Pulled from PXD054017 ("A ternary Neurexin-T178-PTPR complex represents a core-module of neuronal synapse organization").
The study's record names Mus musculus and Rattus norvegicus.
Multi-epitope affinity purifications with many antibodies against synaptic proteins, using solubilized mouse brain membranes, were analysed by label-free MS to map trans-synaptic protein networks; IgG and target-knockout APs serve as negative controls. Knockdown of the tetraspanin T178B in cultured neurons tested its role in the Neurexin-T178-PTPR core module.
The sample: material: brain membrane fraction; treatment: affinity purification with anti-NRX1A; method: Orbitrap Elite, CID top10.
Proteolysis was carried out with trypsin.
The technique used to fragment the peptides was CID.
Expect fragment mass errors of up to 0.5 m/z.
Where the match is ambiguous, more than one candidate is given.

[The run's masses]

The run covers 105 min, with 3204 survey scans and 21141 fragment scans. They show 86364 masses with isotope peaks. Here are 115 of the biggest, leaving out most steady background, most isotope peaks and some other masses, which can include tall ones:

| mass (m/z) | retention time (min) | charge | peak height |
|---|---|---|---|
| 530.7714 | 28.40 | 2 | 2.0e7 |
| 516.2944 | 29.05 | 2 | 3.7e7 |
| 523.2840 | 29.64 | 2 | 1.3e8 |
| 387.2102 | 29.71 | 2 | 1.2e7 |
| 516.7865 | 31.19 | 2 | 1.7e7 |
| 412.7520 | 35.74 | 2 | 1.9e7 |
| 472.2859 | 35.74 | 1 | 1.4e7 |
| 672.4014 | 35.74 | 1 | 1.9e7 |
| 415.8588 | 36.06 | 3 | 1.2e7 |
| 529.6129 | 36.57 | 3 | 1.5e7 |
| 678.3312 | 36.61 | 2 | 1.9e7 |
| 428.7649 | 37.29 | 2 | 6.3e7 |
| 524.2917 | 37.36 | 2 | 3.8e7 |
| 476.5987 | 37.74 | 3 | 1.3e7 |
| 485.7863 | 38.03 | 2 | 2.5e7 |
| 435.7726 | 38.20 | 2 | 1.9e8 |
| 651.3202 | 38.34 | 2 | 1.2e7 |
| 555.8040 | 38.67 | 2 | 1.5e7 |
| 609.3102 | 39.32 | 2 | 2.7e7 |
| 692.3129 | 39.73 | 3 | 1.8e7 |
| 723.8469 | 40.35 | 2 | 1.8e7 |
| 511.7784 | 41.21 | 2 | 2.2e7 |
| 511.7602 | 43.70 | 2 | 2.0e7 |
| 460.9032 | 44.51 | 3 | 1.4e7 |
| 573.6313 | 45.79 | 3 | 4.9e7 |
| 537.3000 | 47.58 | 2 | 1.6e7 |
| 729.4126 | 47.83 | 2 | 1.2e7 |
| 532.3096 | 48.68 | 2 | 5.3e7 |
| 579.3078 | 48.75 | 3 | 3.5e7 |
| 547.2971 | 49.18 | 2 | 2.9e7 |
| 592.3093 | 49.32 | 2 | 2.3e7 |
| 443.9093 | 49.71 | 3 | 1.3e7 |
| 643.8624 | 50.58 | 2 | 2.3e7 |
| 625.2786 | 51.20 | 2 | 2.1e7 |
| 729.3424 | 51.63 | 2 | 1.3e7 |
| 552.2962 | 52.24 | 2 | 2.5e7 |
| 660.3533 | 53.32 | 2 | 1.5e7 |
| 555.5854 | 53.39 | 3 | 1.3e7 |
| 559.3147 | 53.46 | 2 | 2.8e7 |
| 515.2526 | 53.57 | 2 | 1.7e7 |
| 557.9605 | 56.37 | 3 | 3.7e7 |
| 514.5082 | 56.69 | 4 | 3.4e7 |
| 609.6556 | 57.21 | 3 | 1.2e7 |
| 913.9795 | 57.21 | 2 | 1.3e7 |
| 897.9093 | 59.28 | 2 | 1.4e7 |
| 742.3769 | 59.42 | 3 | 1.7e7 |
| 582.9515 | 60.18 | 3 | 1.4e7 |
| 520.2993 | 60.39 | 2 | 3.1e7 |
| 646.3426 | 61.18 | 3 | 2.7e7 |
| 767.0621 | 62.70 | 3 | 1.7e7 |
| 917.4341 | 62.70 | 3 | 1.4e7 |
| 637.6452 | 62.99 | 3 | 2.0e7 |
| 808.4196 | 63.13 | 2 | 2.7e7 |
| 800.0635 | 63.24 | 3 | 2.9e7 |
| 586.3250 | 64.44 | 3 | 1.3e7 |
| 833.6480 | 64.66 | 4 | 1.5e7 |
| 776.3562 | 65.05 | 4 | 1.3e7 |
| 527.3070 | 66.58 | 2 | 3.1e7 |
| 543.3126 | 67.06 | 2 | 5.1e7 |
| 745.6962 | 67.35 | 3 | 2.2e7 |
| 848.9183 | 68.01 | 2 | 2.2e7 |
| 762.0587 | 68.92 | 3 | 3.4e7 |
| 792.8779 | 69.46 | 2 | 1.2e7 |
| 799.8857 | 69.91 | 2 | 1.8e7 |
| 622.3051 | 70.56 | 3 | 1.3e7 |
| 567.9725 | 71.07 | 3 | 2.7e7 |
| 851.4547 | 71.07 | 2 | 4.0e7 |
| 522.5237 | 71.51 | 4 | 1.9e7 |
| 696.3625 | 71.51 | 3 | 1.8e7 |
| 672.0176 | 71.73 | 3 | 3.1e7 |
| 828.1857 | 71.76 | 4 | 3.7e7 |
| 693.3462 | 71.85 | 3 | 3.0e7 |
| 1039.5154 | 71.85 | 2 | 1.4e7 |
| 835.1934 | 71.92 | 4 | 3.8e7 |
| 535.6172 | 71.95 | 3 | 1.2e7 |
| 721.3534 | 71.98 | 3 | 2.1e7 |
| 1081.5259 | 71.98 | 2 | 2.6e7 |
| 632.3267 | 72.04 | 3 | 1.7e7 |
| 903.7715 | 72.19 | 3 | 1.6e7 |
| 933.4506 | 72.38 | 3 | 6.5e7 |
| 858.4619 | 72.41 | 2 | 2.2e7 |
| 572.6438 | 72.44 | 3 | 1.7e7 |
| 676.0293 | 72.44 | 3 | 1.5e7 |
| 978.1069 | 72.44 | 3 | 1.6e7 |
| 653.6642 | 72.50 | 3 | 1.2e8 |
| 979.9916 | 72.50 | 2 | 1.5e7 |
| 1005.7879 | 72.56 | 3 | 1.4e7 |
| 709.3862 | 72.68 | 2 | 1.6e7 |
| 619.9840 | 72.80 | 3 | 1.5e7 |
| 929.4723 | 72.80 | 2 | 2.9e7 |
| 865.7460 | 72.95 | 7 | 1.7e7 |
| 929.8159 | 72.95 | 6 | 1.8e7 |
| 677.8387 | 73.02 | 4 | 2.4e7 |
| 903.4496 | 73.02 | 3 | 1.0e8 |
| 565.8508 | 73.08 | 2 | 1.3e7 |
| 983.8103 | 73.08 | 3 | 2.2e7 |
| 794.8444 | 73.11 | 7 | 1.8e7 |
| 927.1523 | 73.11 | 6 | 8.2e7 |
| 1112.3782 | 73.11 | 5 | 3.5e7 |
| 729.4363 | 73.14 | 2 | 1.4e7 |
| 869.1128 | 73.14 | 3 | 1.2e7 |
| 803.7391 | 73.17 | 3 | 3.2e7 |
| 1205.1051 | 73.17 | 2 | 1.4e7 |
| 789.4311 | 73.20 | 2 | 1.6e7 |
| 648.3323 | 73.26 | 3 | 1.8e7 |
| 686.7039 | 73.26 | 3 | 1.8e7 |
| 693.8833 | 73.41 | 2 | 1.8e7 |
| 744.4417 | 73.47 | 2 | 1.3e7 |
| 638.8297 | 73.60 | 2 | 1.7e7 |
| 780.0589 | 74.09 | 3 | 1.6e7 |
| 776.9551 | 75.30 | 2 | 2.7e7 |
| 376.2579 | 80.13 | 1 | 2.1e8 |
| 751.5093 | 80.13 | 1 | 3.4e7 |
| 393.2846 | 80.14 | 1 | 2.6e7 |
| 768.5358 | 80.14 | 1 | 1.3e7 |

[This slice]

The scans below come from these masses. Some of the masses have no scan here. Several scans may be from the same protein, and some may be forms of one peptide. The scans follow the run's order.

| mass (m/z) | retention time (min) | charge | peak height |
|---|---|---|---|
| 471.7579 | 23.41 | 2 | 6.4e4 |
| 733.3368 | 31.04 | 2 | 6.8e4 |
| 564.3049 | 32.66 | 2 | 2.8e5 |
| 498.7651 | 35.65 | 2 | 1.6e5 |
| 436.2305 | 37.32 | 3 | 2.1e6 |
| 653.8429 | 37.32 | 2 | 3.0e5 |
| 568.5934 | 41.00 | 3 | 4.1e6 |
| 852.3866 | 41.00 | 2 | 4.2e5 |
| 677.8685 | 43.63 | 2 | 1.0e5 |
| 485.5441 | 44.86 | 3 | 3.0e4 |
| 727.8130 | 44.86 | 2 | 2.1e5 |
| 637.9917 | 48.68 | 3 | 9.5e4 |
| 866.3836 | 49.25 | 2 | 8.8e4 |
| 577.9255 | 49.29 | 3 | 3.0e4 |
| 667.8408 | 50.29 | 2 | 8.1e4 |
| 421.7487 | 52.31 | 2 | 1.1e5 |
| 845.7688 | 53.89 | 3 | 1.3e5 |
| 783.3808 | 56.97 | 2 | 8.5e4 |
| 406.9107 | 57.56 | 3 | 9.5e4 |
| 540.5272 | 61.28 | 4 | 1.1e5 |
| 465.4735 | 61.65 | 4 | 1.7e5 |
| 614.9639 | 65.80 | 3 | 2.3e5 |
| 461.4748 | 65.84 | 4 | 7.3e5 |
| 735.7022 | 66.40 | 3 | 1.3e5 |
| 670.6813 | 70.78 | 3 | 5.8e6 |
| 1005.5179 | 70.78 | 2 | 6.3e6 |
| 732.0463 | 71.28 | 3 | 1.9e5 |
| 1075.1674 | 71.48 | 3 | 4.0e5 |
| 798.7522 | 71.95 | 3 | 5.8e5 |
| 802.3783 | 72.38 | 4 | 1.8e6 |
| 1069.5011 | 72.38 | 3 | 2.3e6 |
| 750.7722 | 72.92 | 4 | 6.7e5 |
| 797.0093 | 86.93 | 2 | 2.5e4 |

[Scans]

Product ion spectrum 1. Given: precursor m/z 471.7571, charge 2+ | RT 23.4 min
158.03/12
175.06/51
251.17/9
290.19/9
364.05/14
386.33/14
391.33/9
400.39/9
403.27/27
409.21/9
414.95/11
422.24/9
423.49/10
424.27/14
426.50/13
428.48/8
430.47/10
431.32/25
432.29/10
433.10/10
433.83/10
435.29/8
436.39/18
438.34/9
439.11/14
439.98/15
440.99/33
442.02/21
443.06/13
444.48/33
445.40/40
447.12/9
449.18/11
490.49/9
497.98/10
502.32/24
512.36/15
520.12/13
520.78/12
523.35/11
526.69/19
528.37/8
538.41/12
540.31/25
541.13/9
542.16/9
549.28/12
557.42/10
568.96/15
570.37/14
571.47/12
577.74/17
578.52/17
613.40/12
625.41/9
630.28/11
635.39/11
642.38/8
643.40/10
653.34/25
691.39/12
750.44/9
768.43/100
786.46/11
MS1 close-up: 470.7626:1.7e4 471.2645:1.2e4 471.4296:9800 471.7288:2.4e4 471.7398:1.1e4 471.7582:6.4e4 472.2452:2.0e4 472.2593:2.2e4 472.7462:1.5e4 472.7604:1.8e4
Peak assignments:
y1 175.06
y2 290.19
y3 403.27
b3-NH3 424.27
y4 502.32
b4 540.31
b4 isotope 541.13
y5 630.28
b5-H2O 635.39
b5 653.34
b6-H2O 750.44
b6 768.43
ID: (+27.99)-RQQVLDR
Chance of being right: 0.65
From: Spectrin alpha chain, non-erythrocytic 1 (Sptan1, P16546), if the peptide is right

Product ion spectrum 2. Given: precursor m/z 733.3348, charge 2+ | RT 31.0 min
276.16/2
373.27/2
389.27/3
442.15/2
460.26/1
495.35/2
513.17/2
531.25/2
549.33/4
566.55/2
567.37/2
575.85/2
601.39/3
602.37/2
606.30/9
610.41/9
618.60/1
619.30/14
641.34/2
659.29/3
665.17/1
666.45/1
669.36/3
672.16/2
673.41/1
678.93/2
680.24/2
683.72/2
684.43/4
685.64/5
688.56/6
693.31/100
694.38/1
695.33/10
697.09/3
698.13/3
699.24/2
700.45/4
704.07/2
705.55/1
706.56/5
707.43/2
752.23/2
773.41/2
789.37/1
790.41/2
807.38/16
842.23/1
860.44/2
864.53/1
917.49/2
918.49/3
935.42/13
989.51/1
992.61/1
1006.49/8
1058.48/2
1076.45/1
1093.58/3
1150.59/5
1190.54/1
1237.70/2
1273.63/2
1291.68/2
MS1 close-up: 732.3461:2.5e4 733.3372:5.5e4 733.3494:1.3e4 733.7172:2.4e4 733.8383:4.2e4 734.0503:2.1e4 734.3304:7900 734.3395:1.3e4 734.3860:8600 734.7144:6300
Peak assignments:
y2 276.16
y3 389.27
b6-H2O 513.17
y4 549.33
y11++ 575.85
y5 606.30
y12-H2O++ 610.41
y12++ 619.30
b7-H2O 641.34
b7 659.29
y6 693.31
y6 isotope 694.38
b8 773.41
y7 807.38
b9 860.44
y8-NH3 918.49
y8 935.42
y9 1006.49
y10 1093.58
y11 1150.59
b12 1190.54
y12 1237.70
b13 1291.68
ID: DLSGSAQNSGC(+57.02)LTR
Chance of being right: 0.99
From: Potassium voltage-gated channel subfamily KQT member 5 (Kcnq5, Q9JK45)

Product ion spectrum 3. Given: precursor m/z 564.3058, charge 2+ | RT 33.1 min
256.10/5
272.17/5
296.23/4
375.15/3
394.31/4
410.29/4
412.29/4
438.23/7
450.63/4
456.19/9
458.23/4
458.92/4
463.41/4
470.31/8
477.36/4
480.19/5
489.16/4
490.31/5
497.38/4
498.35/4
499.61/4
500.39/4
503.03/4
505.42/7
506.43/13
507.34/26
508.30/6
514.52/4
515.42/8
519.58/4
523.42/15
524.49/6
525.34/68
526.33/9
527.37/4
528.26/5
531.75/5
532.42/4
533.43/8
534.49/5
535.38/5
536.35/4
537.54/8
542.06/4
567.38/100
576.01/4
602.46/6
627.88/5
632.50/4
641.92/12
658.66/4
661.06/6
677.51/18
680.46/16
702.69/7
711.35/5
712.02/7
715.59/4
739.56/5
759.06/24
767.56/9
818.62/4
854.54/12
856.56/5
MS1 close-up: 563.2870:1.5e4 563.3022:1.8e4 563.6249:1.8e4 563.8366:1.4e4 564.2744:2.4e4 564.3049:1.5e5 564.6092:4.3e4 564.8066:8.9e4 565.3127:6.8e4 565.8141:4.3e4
Peak assignments:
b3-H2O 256.10
y2 272.17
y4 470.31
y5 567.38
y6 680.46
y7 767.56
y8 854.54
b9 856.56
ID: SSVSSLPPTPR
Chance of being right: 0.99
From: SRC kinase signaling inhibitor 1 (Srcin1, A0A571BDG0)

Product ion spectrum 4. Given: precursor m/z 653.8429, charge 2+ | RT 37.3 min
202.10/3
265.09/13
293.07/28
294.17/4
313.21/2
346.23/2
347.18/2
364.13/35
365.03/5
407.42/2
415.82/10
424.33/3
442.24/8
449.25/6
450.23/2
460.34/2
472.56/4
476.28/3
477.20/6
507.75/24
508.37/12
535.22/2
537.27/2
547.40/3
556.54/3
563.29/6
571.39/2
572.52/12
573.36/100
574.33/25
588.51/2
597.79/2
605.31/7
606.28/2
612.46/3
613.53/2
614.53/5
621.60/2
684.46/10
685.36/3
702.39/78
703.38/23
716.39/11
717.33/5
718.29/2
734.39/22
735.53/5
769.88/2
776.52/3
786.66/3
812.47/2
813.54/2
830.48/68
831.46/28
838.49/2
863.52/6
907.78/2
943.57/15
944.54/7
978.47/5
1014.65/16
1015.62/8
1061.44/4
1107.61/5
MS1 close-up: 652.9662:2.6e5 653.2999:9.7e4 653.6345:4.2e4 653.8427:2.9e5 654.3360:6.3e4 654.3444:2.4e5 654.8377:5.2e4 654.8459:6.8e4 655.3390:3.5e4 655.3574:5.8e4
Peak assignments:
a2 265.09
b2 293.07
b3-H2O 346.23
b3 364.13
b3 isotope 365.03
y7++ 415.82
a4 449.25
y4 476.28
b4 477.20
y9++ 507.75
y10++ 572.52
y5 573.36
y5 isotope 574.33
b5 605.31
b5 isotope 606.28
y6-H2O 684.46
y6 702.39
y6 isotope 703.38
b6-H2O 716.39
b6 734.39
b6 isotope 735.53
y7-H2O 812.47
y7 830.48
b7 831.46
y8 943.57
y9 1014.65
y9 isotope 1015.62
b9 1061.44
ID: YEALKEPMVAR
Chance of being right: 0.99
From: Spectrin alpha chain, non-erythrocytic 1 (Sptan1, P16546)

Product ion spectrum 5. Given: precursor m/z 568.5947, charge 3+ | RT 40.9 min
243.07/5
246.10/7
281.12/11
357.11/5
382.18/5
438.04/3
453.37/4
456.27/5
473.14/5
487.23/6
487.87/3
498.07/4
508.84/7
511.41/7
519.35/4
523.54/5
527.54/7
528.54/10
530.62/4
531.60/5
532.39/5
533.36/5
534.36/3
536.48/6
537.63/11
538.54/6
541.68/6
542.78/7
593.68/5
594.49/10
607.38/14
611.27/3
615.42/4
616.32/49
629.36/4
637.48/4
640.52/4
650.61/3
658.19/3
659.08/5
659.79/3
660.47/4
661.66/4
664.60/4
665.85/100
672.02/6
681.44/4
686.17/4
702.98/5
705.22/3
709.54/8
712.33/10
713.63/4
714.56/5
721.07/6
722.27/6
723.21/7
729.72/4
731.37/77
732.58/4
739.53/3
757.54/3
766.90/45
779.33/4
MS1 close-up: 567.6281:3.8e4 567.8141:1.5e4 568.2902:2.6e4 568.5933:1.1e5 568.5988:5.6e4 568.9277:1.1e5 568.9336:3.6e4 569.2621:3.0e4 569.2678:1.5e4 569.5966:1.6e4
Peak assignments:
b3 243.07
y5++ 281.12
b10-NH3++ 528.54
y11-H2O++ 607.38
y11++ 616.32
y12++ 665.85
b7 or y13++ 731.37
y14++ 766.90
ID: GNAMVEEGHFAAEDVK
Chance of being right: 0.99
From: Spectrin alpha chain, non-erythrocytic 1 (Sptan1, P16546)

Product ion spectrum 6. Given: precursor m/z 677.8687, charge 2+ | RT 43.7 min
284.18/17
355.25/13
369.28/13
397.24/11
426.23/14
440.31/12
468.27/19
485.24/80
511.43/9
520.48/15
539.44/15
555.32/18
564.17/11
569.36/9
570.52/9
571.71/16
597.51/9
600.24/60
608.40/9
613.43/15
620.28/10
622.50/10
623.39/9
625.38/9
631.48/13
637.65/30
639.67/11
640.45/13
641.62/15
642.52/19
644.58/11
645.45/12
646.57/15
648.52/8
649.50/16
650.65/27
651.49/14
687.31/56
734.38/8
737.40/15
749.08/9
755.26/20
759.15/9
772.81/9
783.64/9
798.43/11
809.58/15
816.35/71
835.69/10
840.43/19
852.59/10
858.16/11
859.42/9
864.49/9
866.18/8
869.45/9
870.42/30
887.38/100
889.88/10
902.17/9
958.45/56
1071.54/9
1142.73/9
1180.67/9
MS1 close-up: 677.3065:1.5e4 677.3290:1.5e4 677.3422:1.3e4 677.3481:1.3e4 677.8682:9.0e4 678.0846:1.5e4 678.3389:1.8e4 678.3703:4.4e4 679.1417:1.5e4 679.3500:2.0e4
Peak assignments:
b3 284.18
a4 369.28
b4 397.24
a5 440.31
b5 468.27
y4 485.24
b6 539.44
y11++ 571.71
y5 600.24
y6 687.31
b8-H2O 737.40
y7 816.35
b9 870.42
y8 887.38
y9 958.45
y10 1071.54
b12 1180.67
ID: VLALAAESDPNVR
Chance of being right: 0.99
From: Neurexin-2 (Nrxn2, E9Q7X7)

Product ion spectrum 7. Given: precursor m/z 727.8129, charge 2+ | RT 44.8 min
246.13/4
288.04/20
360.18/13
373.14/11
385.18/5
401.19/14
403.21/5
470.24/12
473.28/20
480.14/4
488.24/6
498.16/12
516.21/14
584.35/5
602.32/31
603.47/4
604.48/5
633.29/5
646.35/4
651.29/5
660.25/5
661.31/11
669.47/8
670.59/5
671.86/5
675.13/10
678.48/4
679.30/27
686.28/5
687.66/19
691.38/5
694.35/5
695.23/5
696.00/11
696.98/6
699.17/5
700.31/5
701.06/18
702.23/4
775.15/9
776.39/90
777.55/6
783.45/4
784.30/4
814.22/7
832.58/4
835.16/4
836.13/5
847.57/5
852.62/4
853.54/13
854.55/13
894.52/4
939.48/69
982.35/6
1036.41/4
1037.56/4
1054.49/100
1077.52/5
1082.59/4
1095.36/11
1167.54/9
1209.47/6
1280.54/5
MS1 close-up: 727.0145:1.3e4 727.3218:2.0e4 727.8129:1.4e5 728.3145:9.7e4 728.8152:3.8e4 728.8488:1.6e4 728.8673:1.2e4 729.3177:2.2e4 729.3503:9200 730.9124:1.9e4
Peak assignments:
y2 246.13
b3 288.04
y3 360.18
a4 373.14
b4 401.19
y4 473.28
y5 602.32
y5 isotope 603.47
y11-H2O++ 661.31
b8 982.35
y8-H2O 1036.41
y8 1054.49
b9-H2O 1077.52
b9 1095.36
y9 1167.54
b10 1209.47
b11 1280.54
ID: DGDIT(+27.99)YC(+57.02)ELNAR
Chance of being right: 0.90
From: Neurexin-2 (Nrxn2, E9Q7X7)

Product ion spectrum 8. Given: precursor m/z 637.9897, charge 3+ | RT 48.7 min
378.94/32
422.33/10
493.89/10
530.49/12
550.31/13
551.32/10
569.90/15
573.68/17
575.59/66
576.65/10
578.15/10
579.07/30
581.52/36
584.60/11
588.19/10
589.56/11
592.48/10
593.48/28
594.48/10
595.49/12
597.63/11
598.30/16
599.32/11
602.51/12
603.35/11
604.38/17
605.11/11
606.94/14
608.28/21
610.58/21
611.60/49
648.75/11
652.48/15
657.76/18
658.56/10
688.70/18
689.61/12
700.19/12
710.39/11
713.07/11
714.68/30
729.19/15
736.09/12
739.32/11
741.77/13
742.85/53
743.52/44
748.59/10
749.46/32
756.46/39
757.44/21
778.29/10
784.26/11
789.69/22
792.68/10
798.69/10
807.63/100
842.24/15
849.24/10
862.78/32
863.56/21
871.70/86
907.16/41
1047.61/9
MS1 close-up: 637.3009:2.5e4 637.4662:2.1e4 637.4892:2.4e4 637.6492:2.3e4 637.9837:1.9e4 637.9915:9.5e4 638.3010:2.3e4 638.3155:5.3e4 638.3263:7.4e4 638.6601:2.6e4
Peak assignments:
y6++ 378.94
y4 530.49
b11++ 579.07
y15+++ 581.52
y10++ 593.48
b6 598.30
y11++ 657.76
b7-NH3 710.39
y12++ 714.68
y13++ 742.85
y6 756.46
y6 isotope 757.44
y14++ 807.63
y15++ or y7 871.70
y16++ 907.16
ID: VAQEGLEEKGDPEELLR
Chance of being right: 0.99
From: Nesprin-1 (Syne1, Q6ZWR6)

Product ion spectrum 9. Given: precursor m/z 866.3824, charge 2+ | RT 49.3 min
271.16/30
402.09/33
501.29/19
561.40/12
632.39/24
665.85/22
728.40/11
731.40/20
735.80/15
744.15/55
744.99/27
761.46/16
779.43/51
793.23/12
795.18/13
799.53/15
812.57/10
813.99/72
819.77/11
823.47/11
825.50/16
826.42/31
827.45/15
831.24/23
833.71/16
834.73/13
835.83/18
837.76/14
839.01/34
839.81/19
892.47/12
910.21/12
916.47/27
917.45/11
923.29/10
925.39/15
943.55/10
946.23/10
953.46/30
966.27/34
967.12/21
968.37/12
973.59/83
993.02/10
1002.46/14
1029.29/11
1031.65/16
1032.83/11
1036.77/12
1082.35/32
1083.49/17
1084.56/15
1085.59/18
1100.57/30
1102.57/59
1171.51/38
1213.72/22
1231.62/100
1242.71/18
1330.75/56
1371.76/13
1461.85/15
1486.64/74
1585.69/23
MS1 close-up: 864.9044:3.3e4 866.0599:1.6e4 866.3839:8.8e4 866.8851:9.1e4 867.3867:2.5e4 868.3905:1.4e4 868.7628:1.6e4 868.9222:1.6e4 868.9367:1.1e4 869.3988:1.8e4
Peak assignments:
b3 271.16
b4 402.09
b5 501.29
y5 561.40
y6 632.39
y12++ 665.85
a7 or y13++ 731.40
b14++ 744.15
y7-H2O 761.46
y7 779.43
y8 916.47
y8 isotope 917.45
a9 925.39
b9 953.46
y9 973.59
b10 1100.57
y10 1102.57
b11 1171.51
y11 1231.62
b12 1242.71
y12 1330.75
b13 1371.76
y13 1461.85
b14 1486.64
b15 1585.69
ID: (+27.99)-GNAMVEEGHFAAEDVK
Chance of being right: 0.85
From: Spectrin alpha chain, non-erythrocytic 1 (Sptan1, P16546)

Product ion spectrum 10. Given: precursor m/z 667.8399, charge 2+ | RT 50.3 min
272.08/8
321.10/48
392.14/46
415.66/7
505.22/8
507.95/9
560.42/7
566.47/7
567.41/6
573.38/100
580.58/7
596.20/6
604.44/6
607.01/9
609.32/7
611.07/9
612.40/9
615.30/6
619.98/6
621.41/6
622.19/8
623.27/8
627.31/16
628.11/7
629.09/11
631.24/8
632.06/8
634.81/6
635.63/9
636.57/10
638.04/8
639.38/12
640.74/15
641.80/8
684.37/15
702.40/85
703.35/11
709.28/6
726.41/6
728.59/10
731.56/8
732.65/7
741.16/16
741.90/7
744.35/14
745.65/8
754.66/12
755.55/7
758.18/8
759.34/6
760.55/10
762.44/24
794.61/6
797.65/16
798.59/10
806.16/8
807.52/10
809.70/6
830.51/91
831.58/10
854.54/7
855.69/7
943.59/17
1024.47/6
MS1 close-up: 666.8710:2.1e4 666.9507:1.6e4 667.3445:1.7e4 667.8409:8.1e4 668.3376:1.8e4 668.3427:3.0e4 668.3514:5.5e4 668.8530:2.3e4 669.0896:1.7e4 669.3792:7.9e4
Relative to scan 4, this peptide measures about 27.99 Da heavier. The peaks in common include scan 4's y5, y6, y7, y8 and y9++. Shifted by that mass: scan 4's b2 to 321.10, b3 to 392.14, b4 to 505.22, b6 to 762.44.
Peak assignments:
b2 321.10
b3 392.14
b4 505.22
y9++ 507.95
y5 573.38
b5-H2O 615.30
y6-H2O 684.37
y6 702.40
y6 isotope 703.35
b6-H2O 744.35
b6 762.44
y7 830.51
y7 isotope 831.58
y8 943.59
ID: (+27.99)-YEALKEPMVAR
Chance of being right: 0.85
From: Spectrin alpha chain, non-erythrocytic 1 (Sptan1, P16546)

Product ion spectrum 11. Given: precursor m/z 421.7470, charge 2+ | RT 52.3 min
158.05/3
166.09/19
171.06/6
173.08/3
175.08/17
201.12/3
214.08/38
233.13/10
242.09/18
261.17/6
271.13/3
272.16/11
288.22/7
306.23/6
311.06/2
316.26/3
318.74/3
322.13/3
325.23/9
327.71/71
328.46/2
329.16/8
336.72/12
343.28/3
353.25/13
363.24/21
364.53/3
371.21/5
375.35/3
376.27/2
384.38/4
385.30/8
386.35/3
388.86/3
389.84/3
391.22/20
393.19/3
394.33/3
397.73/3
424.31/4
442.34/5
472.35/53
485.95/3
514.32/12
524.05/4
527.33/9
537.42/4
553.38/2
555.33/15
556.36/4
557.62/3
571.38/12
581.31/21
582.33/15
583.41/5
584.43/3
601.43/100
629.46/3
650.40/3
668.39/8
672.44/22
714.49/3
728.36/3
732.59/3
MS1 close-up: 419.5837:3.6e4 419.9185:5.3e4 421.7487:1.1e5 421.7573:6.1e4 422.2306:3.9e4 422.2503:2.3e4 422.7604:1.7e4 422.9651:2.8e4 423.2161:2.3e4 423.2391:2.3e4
Peak assignments:
b2 171.06
y1 175.08
y2 or b3 272.16
y5-H2O++ 327.71
y5++ 336.72
y3 385.30
y3 isotope 386.35
y4 or b5 571.38
b6-H2O 650.40
b6 668.39
y5 672.44
ID: LGTWLPR
Chance of being right: 0.45
Next best: QIQANLR (confidence 0.05)
Different peptides fit this precursor.
From: NSFL1 cofactor p47 (Q8C2C1), if the peptide is right

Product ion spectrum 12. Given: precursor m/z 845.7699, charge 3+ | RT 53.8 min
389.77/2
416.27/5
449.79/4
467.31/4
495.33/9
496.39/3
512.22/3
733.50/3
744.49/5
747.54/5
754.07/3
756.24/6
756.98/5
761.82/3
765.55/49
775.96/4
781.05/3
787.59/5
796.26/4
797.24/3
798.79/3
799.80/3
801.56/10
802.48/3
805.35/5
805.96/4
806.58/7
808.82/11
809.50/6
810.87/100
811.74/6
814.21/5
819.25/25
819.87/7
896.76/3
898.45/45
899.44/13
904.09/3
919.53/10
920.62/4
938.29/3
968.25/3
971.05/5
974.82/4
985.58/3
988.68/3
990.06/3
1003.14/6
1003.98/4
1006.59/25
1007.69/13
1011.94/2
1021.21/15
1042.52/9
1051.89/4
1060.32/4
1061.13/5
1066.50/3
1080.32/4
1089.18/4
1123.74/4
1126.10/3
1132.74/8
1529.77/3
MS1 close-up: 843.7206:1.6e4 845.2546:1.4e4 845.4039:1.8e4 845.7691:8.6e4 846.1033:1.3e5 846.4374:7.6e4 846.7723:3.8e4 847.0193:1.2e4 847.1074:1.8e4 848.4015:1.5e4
Peak assignments:
y4 416.27
y10++ 449.79
a4 467.31
b4 495.33
b4 isotope 496.39
y8 744.49
b13++ 747.54
y16++ 765.55
b14++ 775.96
y9 801.56
y9 isotope 802.48
b7 806.58
y17++ 808.82
b15-H2O++ or b15-NH3++ 810.87
b15++ 819.25
y10 898.45
y10 isotope 899.44
b8 919.53
b8 isotope 920.62
y11 985.58
b9-H2O 988.68
b9 1006.59
b9 isotope 1007.69
y21++ 1021.21
y12 1042.52
b22++ 1089.18
y23++ 1126.10
b23++ 1132.74
y16 1529.77
ID: RQPIPTLLSPQDM(+15.99)GSPGGSALGSPR
Chance of being right: 0.99
From: SRC kinase signaling inhibitor 1 (Srcin1, A0A571BDG0)

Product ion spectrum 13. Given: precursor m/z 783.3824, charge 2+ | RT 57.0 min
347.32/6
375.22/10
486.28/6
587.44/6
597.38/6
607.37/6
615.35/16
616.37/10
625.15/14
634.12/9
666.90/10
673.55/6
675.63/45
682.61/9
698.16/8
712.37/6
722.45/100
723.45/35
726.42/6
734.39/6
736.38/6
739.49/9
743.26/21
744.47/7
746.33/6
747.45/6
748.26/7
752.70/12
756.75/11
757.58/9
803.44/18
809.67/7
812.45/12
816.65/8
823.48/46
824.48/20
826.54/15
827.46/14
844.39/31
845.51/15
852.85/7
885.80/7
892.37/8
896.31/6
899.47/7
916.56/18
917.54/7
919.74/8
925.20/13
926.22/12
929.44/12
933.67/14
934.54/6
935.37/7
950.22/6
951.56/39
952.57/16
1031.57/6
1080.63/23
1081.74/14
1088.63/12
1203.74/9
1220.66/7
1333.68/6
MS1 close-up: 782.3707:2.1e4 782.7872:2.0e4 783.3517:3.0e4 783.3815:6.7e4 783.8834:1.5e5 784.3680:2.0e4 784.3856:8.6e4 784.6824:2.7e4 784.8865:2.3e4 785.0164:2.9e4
Peak assignments:
y3 375.22
b4 486.28
a5 587.44
b5-H2O 597.38
y5-H2O 607.37
b5 615.35
y10++ 634.12
y6 722.45
y6 isotope 723.45
b6-NH3 726.42
b6 743.26
y7 823.48
y7 isotope 824.48
b7 844.39
b7 isotope 845.51
y8 951.56
y8 isotope 952.57
y9 1080.63
y9 isotope 1081.74
ID: ALDWEQTPSYSLR
Chance of being right: 0.99
From: Protocadherin Fat 2 (Fat2, Q5F226)

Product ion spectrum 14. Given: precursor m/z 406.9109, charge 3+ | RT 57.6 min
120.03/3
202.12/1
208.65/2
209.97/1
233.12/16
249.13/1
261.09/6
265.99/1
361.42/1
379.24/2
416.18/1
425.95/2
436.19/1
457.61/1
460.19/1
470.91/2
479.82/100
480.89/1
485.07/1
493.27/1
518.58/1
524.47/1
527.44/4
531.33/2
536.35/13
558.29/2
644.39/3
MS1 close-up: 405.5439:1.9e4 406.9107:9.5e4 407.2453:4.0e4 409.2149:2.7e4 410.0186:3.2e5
Peak assignments:
y3++ 208.65
a2 233.12
b2 261.09
y6++ 379.24
y8-H2O++ 470.91
y8++ 479.82
y9-H2O++ 527.44
y9++ 536.35
b5-NH3 558.29
y5 644.39
ID: FLSNILDIKR
Chance of being right: 0.99
From: Protocadherin Fat 2 (Fat2, Q5F226)

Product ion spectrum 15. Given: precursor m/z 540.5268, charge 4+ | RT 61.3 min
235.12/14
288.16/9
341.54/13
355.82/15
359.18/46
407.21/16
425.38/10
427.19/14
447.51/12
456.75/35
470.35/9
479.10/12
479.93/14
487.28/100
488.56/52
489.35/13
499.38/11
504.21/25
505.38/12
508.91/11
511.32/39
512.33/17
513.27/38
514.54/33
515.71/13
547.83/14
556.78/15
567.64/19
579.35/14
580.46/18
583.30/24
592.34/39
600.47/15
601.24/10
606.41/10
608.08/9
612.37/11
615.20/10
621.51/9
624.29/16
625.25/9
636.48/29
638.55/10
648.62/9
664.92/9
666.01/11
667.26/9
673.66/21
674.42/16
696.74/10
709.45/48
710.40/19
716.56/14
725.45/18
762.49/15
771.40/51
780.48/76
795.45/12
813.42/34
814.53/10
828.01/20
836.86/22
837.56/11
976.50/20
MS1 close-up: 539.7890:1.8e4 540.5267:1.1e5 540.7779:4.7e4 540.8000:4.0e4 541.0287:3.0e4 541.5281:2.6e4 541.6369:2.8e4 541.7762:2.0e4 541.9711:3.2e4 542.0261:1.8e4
Peak assignments:
y2 288.16
b6++ 355.82
y3 359.18
y8++ 407.21
b8++ 456.75
y4 487.28
b9++ 513.27
b10++ 556.78
b5 579.35
y5-NH3 or b11-H2O++ 583.30
b11++ 592.34
y5 600.47
y12++ 624.29
b12-H2O++ 664.92
y14++ 725.45
b15-H2O++ 771.40
b15++ 780.48
y8-H2O 795.45
y8 813.42
y8 isotope 814.53
b16-H2O++ 828.01
b16++ 836.86
y9 976.50
ID: KHEALMSDLSAYGS(-18.01)SIQALR
Chance of being right: 0.45
Next best: KHEALMSDLSAYGSS(-18.01)IQALR (confidence 0.45)
The fragments leave the site open.
From: Spectrin alpha chain, non-erythrocytic 1 (Sptan1, P16546)

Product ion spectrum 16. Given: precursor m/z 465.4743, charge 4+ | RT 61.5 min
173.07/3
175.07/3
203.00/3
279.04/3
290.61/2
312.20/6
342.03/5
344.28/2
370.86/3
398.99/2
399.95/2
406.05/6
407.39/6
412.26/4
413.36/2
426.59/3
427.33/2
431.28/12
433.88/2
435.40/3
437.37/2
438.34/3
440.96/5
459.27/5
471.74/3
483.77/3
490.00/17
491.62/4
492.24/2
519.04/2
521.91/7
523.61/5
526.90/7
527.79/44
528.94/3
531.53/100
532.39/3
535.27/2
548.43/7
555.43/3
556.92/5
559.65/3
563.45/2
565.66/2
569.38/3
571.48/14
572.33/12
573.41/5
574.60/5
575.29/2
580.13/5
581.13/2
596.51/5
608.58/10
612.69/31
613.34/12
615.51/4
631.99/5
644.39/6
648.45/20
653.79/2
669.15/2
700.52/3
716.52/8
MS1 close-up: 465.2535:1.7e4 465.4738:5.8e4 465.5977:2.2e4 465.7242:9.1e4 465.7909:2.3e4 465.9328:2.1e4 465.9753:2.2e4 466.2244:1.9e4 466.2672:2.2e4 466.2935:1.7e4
Peak assignments:
y1 175.07
b2 279.04
y2 312.20
y11+++ 490.00
y12+++ 527.79
b9-H2O++ or y13+++ 571.48
y9++ 608.58
ID: M(+15.99)MLDHC(+57.02)LELQLFHR
Chance of being right: 0.55
Next best: MM(+15.99)LDHC(+57.02)LELQLFHR (confidence 0.40)
The fragments leave the site open.
From: Spectrin alpha chain, non-erythrocytic 1 (Sptan1, P16546)

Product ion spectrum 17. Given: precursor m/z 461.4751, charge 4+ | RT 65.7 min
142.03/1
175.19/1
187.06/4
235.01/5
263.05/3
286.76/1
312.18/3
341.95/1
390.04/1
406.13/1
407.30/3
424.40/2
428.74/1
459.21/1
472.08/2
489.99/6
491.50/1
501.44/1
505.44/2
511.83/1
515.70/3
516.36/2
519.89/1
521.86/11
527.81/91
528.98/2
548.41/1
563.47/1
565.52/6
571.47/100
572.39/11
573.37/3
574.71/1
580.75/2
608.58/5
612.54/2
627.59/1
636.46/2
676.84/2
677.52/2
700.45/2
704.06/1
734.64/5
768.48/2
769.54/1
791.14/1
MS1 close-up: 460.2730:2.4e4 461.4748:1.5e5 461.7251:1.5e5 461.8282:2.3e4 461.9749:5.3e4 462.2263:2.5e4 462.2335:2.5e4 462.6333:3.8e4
Peak assignments:
a2 235.01
b2 263.05
y2 312.18
y6++ 407.30
y7++ 472.08
y11+++ 489.99
b8++ 515.70
y12-H2O+++ 521.86
y12+++ 527.81
y13+++ 571.47
y9++ 608.58
b10++ 636.46
y10++ 676.84
y5 700.45
y11++ 734.64
ID: MMLDHC(+57.02)LELQLFHR
Chance of being right: 0.99
From: Spectrin alpha chain, non-erythrocytic 1 (Sptan1, P16546)

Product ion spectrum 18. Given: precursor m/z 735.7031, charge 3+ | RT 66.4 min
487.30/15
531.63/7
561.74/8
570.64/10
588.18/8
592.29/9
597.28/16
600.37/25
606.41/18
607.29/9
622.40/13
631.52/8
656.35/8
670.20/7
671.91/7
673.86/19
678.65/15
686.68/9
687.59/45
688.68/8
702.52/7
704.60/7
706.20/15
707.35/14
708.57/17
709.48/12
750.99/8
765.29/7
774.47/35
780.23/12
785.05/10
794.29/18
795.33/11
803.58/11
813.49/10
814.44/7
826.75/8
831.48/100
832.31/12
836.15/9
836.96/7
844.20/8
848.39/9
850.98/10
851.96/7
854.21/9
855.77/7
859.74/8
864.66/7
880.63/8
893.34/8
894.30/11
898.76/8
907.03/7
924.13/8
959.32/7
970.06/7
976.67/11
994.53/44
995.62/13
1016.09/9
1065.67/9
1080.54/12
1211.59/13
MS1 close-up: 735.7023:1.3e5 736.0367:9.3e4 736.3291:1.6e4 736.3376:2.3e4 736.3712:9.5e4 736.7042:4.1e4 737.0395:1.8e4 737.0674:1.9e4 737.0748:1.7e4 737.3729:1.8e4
Peak assignments:
y4 487.30
b10-H2O++ 561.74
b11-H2O++ 597.28
y5 600.37
b11++ 606.41
y6 or b12++ 687.59
b14-H2O++ 750.99
y7 774.47
b15++ 803.58
y8-H2O 813.49
y8 831.48
y8 isotope 832.31
b16-H2O++ 850.98
b17++ 924.13
y9 994.53
y9 isotope 995.62
b19++ or y19-H2O++ 1016.09
y10 1065.67
b11 1211.59
ID: K(+27.99)HEALMSDLSAYGSSIQALR
Chance of being right: 0.45
Next best: (+27.99)-KHEALMSDLSAYGSSIQALR (confidence 0.40)
The fragments leave the site open.
From: Spectrin alpha chain, non-erythrocytic 1 (Sptan1, P16546)

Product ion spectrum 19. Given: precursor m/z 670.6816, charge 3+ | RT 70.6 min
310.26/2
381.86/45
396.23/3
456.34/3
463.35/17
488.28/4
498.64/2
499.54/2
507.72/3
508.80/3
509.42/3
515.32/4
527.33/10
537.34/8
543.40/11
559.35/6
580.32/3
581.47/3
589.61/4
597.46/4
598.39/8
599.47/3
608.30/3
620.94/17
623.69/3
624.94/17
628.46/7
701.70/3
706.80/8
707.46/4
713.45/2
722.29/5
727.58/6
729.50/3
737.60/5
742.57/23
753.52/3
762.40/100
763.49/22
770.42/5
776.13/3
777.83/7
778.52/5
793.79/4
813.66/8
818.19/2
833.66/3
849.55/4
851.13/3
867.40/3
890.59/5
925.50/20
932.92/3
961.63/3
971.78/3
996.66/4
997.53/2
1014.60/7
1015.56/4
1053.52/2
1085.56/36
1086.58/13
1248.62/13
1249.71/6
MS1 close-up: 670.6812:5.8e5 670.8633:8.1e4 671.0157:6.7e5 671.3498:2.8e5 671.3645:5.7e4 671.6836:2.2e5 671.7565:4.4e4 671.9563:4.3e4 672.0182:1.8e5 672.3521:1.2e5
Peak assignments:
y2 310.26
y8++ 381.86
b5 456.34
y9++ or y4-NH3 463.35
b6-H2O 509.42
b6 527.33
y5 537.34
b12++ 543.40
b7-H2O 580.32
b7 598.39
b7 isotope 599.47
y6 608.30
y12++ 620.94
b13++ 624.94
y15++ 742.57
y8 762.40
y8 isotope 763.49
b9 770.42
y17++ 813.66
b10 867.40
y9 925.50
b11 1014.60
b11 isotope 1015.56
b12 1085.56
b12 isotope 1086.58
b13 1248.62
b13 isotope 1249.71
ID: LSLAAAAGDPFAYPGAGGLYK
Chance of being right: 0.99
From: SRC kinase signaling inhibitor 1 (Srcin1, A0A571BDG0)

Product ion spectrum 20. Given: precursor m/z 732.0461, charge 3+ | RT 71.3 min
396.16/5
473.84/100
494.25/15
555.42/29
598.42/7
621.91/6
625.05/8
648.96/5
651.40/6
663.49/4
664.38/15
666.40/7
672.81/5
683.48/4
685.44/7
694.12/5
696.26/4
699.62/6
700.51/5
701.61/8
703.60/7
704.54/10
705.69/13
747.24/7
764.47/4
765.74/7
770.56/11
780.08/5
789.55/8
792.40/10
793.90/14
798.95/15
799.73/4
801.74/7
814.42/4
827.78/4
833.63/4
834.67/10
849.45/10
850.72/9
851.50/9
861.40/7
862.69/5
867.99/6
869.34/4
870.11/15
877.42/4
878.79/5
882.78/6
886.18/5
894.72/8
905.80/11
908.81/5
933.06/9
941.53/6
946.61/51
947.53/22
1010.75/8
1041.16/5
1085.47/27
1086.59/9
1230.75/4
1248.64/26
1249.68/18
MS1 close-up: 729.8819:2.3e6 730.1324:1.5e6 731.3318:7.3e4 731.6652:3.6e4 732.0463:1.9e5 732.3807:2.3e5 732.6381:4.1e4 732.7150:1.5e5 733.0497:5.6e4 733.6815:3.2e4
Compared with scan 19, this peptide measures about 184.09 Da heavier. Recurring here: scan 19's b7, b12 and b13. Moved by the same mass, divided by the ion's charge: that scan's y2 to 494.25 (y3 here), y6 to 792.40 (y7 here), y8 to 946.61 (y9 here), y8++ to 473.84 (y9++ here), y15++ to 834.67 (y16++ here).
Peak assignments:
y9++ 473.84
y3 494.25
y10++ 555.42
b7 598.42
y5 664.38
y14++ 770.56
y7 792.40
y15++ 798.95
y16++ 834.67
y8 849.45
y17++ 870.11
y18++ 905.80
y9 946.61
y9 isotope 947.53
y21++ 1041.16
b12 1085.47
b12 isotope 1086.59
b13 1248.64
b13 isotope 1249.68
ID: LSLAAAAGDPFAYPGAGGLYK(+27.99)R
Chance of being right: 0.90
From: SRC kinase signaling inhibitor 1 (Srcin1, A0A571BDG0)

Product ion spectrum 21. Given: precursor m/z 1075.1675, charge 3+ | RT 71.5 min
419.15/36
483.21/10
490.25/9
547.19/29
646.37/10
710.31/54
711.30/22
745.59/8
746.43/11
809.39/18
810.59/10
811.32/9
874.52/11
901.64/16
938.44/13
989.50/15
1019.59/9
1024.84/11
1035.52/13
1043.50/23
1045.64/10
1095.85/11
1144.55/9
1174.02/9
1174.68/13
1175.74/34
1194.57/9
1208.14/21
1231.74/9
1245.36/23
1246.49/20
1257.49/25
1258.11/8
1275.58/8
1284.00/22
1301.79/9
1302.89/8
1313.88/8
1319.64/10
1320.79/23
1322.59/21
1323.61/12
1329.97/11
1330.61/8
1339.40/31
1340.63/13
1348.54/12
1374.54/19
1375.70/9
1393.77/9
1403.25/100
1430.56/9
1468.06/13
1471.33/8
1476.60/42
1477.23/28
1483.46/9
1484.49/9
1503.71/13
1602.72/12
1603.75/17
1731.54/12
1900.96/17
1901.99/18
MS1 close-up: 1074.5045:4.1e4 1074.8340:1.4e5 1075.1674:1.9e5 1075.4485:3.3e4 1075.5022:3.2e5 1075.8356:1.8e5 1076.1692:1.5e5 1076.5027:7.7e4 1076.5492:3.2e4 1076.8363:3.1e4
Peak assignments:
y3 419.15
y4 490.25
y5 547.19
y6 710.31
y6 isotope 711.30
y7 809.39
y14++ 811.32
b17++ 901.64
y8 938.44
y17++ 989.50
y18++ 1024.84
b10 1043.50
y21++ 1175.74
y10 1194.57
y23++ 1284.00
y11 1322.59
y11 isotope 1323.61
y24++ 1348.54
b13 1374.54
b13 isotope 1375.70
b26-H2O++ 1393.77
b27++ 1476.60
b14 1503.71
b15 1602.72
y14-NH3 1603.75
b18 1900.96
b18 isotope 1901.99
ID: VAEDLESEGLMAEEVQAVQQQEVYGAM(+15.99)PR selected as M+1
Chance of being right: 0.50
Next best: VAEDLESEGLMAEEVQ(+0.98)AVQQQEVYGAM(+15.99)PR (confidence 0.25); VAEDLESEGLMAEEVQAVQ(+0.98)QQEVYGAM(+15.99)PR (confidence 0.10)
From: Spectrin alpha chain, non-erythrocytic 1 (Sptan1, P16546)

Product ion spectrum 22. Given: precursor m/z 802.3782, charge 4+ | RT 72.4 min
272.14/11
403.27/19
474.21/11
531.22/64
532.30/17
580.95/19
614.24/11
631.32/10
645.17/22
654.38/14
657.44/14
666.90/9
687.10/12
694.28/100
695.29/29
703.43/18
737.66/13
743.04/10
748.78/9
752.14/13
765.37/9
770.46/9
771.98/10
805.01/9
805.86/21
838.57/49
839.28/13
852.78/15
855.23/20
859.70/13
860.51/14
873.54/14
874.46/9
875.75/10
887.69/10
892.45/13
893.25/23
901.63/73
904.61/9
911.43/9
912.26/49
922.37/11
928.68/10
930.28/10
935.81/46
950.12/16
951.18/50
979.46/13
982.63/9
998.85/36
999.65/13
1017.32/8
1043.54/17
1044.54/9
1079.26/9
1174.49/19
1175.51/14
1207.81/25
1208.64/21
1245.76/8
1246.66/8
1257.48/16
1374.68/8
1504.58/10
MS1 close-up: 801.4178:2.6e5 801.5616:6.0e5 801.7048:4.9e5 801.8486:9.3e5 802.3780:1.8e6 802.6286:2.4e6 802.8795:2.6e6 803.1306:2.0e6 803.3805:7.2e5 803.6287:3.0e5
Peak assignments:
y2 272.14
y3 403.27
y4 474.21
y5 531.22
y5 isotope 532.30
y6 694.28
y6 isotope 695.29
y12++ 703.43
b17-H2O++ 892.45
b17++ 901.63
y8 922.37
b9 930.28
b18++ 951.18
b10 1043.54
b10 isotope 1044.54
b20++ 1079.26
b11 1174.49
b11 isotope 1175.51
b22++ 1207.81
b13 1374.68
ID: VAEDLESEGLMAEEVQAVQQQEVYGAMPR
Chance of being right: 0.99
From: Spectrin alpha chain, non-erythrocytic 1 (Sptan1, P16546)

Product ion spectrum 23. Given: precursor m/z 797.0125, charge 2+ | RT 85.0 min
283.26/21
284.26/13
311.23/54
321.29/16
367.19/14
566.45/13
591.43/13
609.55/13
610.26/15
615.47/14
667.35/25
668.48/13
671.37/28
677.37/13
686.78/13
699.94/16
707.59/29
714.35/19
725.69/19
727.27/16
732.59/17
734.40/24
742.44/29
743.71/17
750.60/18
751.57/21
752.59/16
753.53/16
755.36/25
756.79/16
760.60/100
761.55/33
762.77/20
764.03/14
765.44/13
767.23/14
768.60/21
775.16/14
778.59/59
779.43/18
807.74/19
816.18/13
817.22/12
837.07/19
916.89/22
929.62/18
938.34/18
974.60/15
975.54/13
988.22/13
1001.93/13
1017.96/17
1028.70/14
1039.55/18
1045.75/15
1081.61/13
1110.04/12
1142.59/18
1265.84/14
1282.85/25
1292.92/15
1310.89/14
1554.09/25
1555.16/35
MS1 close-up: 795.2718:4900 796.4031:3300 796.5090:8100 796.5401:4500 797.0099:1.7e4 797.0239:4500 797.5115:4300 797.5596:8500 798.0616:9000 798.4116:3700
Peak assignments: none
ID: no confident match

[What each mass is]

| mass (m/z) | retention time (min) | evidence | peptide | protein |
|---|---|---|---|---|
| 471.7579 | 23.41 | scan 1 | (+27.99)-RQQVLDR (uncertain) | Sptan1, if the peptide is right |
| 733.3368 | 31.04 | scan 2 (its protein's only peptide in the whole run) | DLSGSAQNSGC(+57.02)LTR | Kcnq5 (rests on one peptide) |
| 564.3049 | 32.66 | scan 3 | SSVSSLPPTPR | Srcin1 |
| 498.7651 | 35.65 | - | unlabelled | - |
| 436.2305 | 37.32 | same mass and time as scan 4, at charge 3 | YEALKEPMVAR | Sptan1 |
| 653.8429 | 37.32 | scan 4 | YEALKEPMVAR | Sptan1 |
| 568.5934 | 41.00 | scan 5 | GNAMVEEGHFAAEDVK | Sptan1 |
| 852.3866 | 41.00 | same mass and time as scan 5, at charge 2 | GNAMVEEGHFAAEDVK | Sptan1 |
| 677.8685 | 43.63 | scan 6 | VLALAAESDPNVR | Nrxn2 |
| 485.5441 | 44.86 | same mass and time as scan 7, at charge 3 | DGDIT(+27.99)YC(+57.02)ELNAR | Nrxn2 |
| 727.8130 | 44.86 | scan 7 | DGDIT(+27.99)YC(+57.02)ELNAR | Nrxn2 |
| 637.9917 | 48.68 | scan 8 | VAQEGLEEKGDPEELLR | Syne1 |
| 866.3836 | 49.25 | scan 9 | (+27.99)-GNAMVEEGHFAAEDVK | Sptan1 |
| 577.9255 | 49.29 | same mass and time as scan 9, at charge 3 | (+27.99)-GNAMVEEGHFAAEDVK | Sptan1 |
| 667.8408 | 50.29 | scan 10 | (+27.99)-YEALKEPMVAR | Sptan1 |
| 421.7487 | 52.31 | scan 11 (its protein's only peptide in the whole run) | LGTWLPR (only a guess) | NSFL1 cofactor p47 (Q8C2C1), if the peptide is right (rests on one peptide) |
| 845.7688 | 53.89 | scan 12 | RQPIPTLLSPQDM(+15.99)GSPGGSALGSPR | Srcin1 |
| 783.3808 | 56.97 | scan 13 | ALDWEQTPSYSLR | Fat2 |
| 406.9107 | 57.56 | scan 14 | FLSNILDIKR | Fat2 |
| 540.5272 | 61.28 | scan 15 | KHEALMSDLSAYGS(-18.01)SIQALR (site uncertain) | Sptan1 |
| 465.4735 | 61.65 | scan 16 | M(+15.99)MLDHC(+57.02)LELQLFHR (site uncertain) | Sptan1 |
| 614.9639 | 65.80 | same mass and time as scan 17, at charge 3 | MMLDHC(+57.02)LELQLFHR | Sptan1 |
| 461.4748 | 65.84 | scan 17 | MMLDHC(+57.02)LELQLFHR | Sptan1 |
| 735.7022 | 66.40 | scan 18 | K(+27.99)HEALMSDLSAYGSSIQALR (site uncertain) | Sptan1 |
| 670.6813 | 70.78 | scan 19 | LSLAAAAGDPFAYPGAGGLYK | Srcin1 |
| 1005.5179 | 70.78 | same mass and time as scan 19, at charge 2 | LSLAAAAGDPFAYPGAGGLYK | Srcin1 |
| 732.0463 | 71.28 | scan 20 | LSLAAAAGDPFAYPGAGGLYK(+27.99)R | Srcin1 |
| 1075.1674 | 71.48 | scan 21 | VAEDLESEGLMAEEVQAVQQQEVYGAM(+15.99)PR selected as M+1 (modification uncertain) | Sptan1 |
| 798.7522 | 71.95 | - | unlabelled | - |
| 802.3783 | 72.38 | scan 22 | VAEDLESEGLMAEEVQAVQQQEVYGAMPR | Sptan1 |
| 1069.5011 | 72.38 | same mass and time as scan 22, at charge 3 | VAEDLESEGLMAEEVQAVQQQEVYGAMPR | Sptan1 |
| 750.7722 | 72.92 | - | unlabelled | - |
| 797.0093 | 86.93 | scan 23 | unlabelled | - |

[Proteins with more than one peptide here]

- Scans 3, 12, 19 and 20: 4 peptides of SRC kinase signaling inhibitor 1 (Srcin1, A0A571BDG0). These scans cover residues 409-430 and 1096-1131 of its 1225 residues.
- Scans 4, 5, 9, 10, 15, 16, 17, 18, 21 and 22: 5 peptides of Spectrin alpha chain, non-erythrocytic 1 (Sptan1, P16546). These scans cover residues 766-776, 847-862, 931-950, 1153-1181 and 1439-1452 of its 2472 residues. Scan 1 may belong here too.
- Scans 6 and 7: 2 peptides of Neurexin-2 (Nrxn2, E9Q7X7). These scans cover residues 898-909 and 1320-1332 of its 1710 residues.
- Scans 13 and 14: 2 peptides of Protocadherin Fat 2 (Fat2, Q5F226). These scans cover residues 3385-3397 and 3656-3665 of its 4351 residues.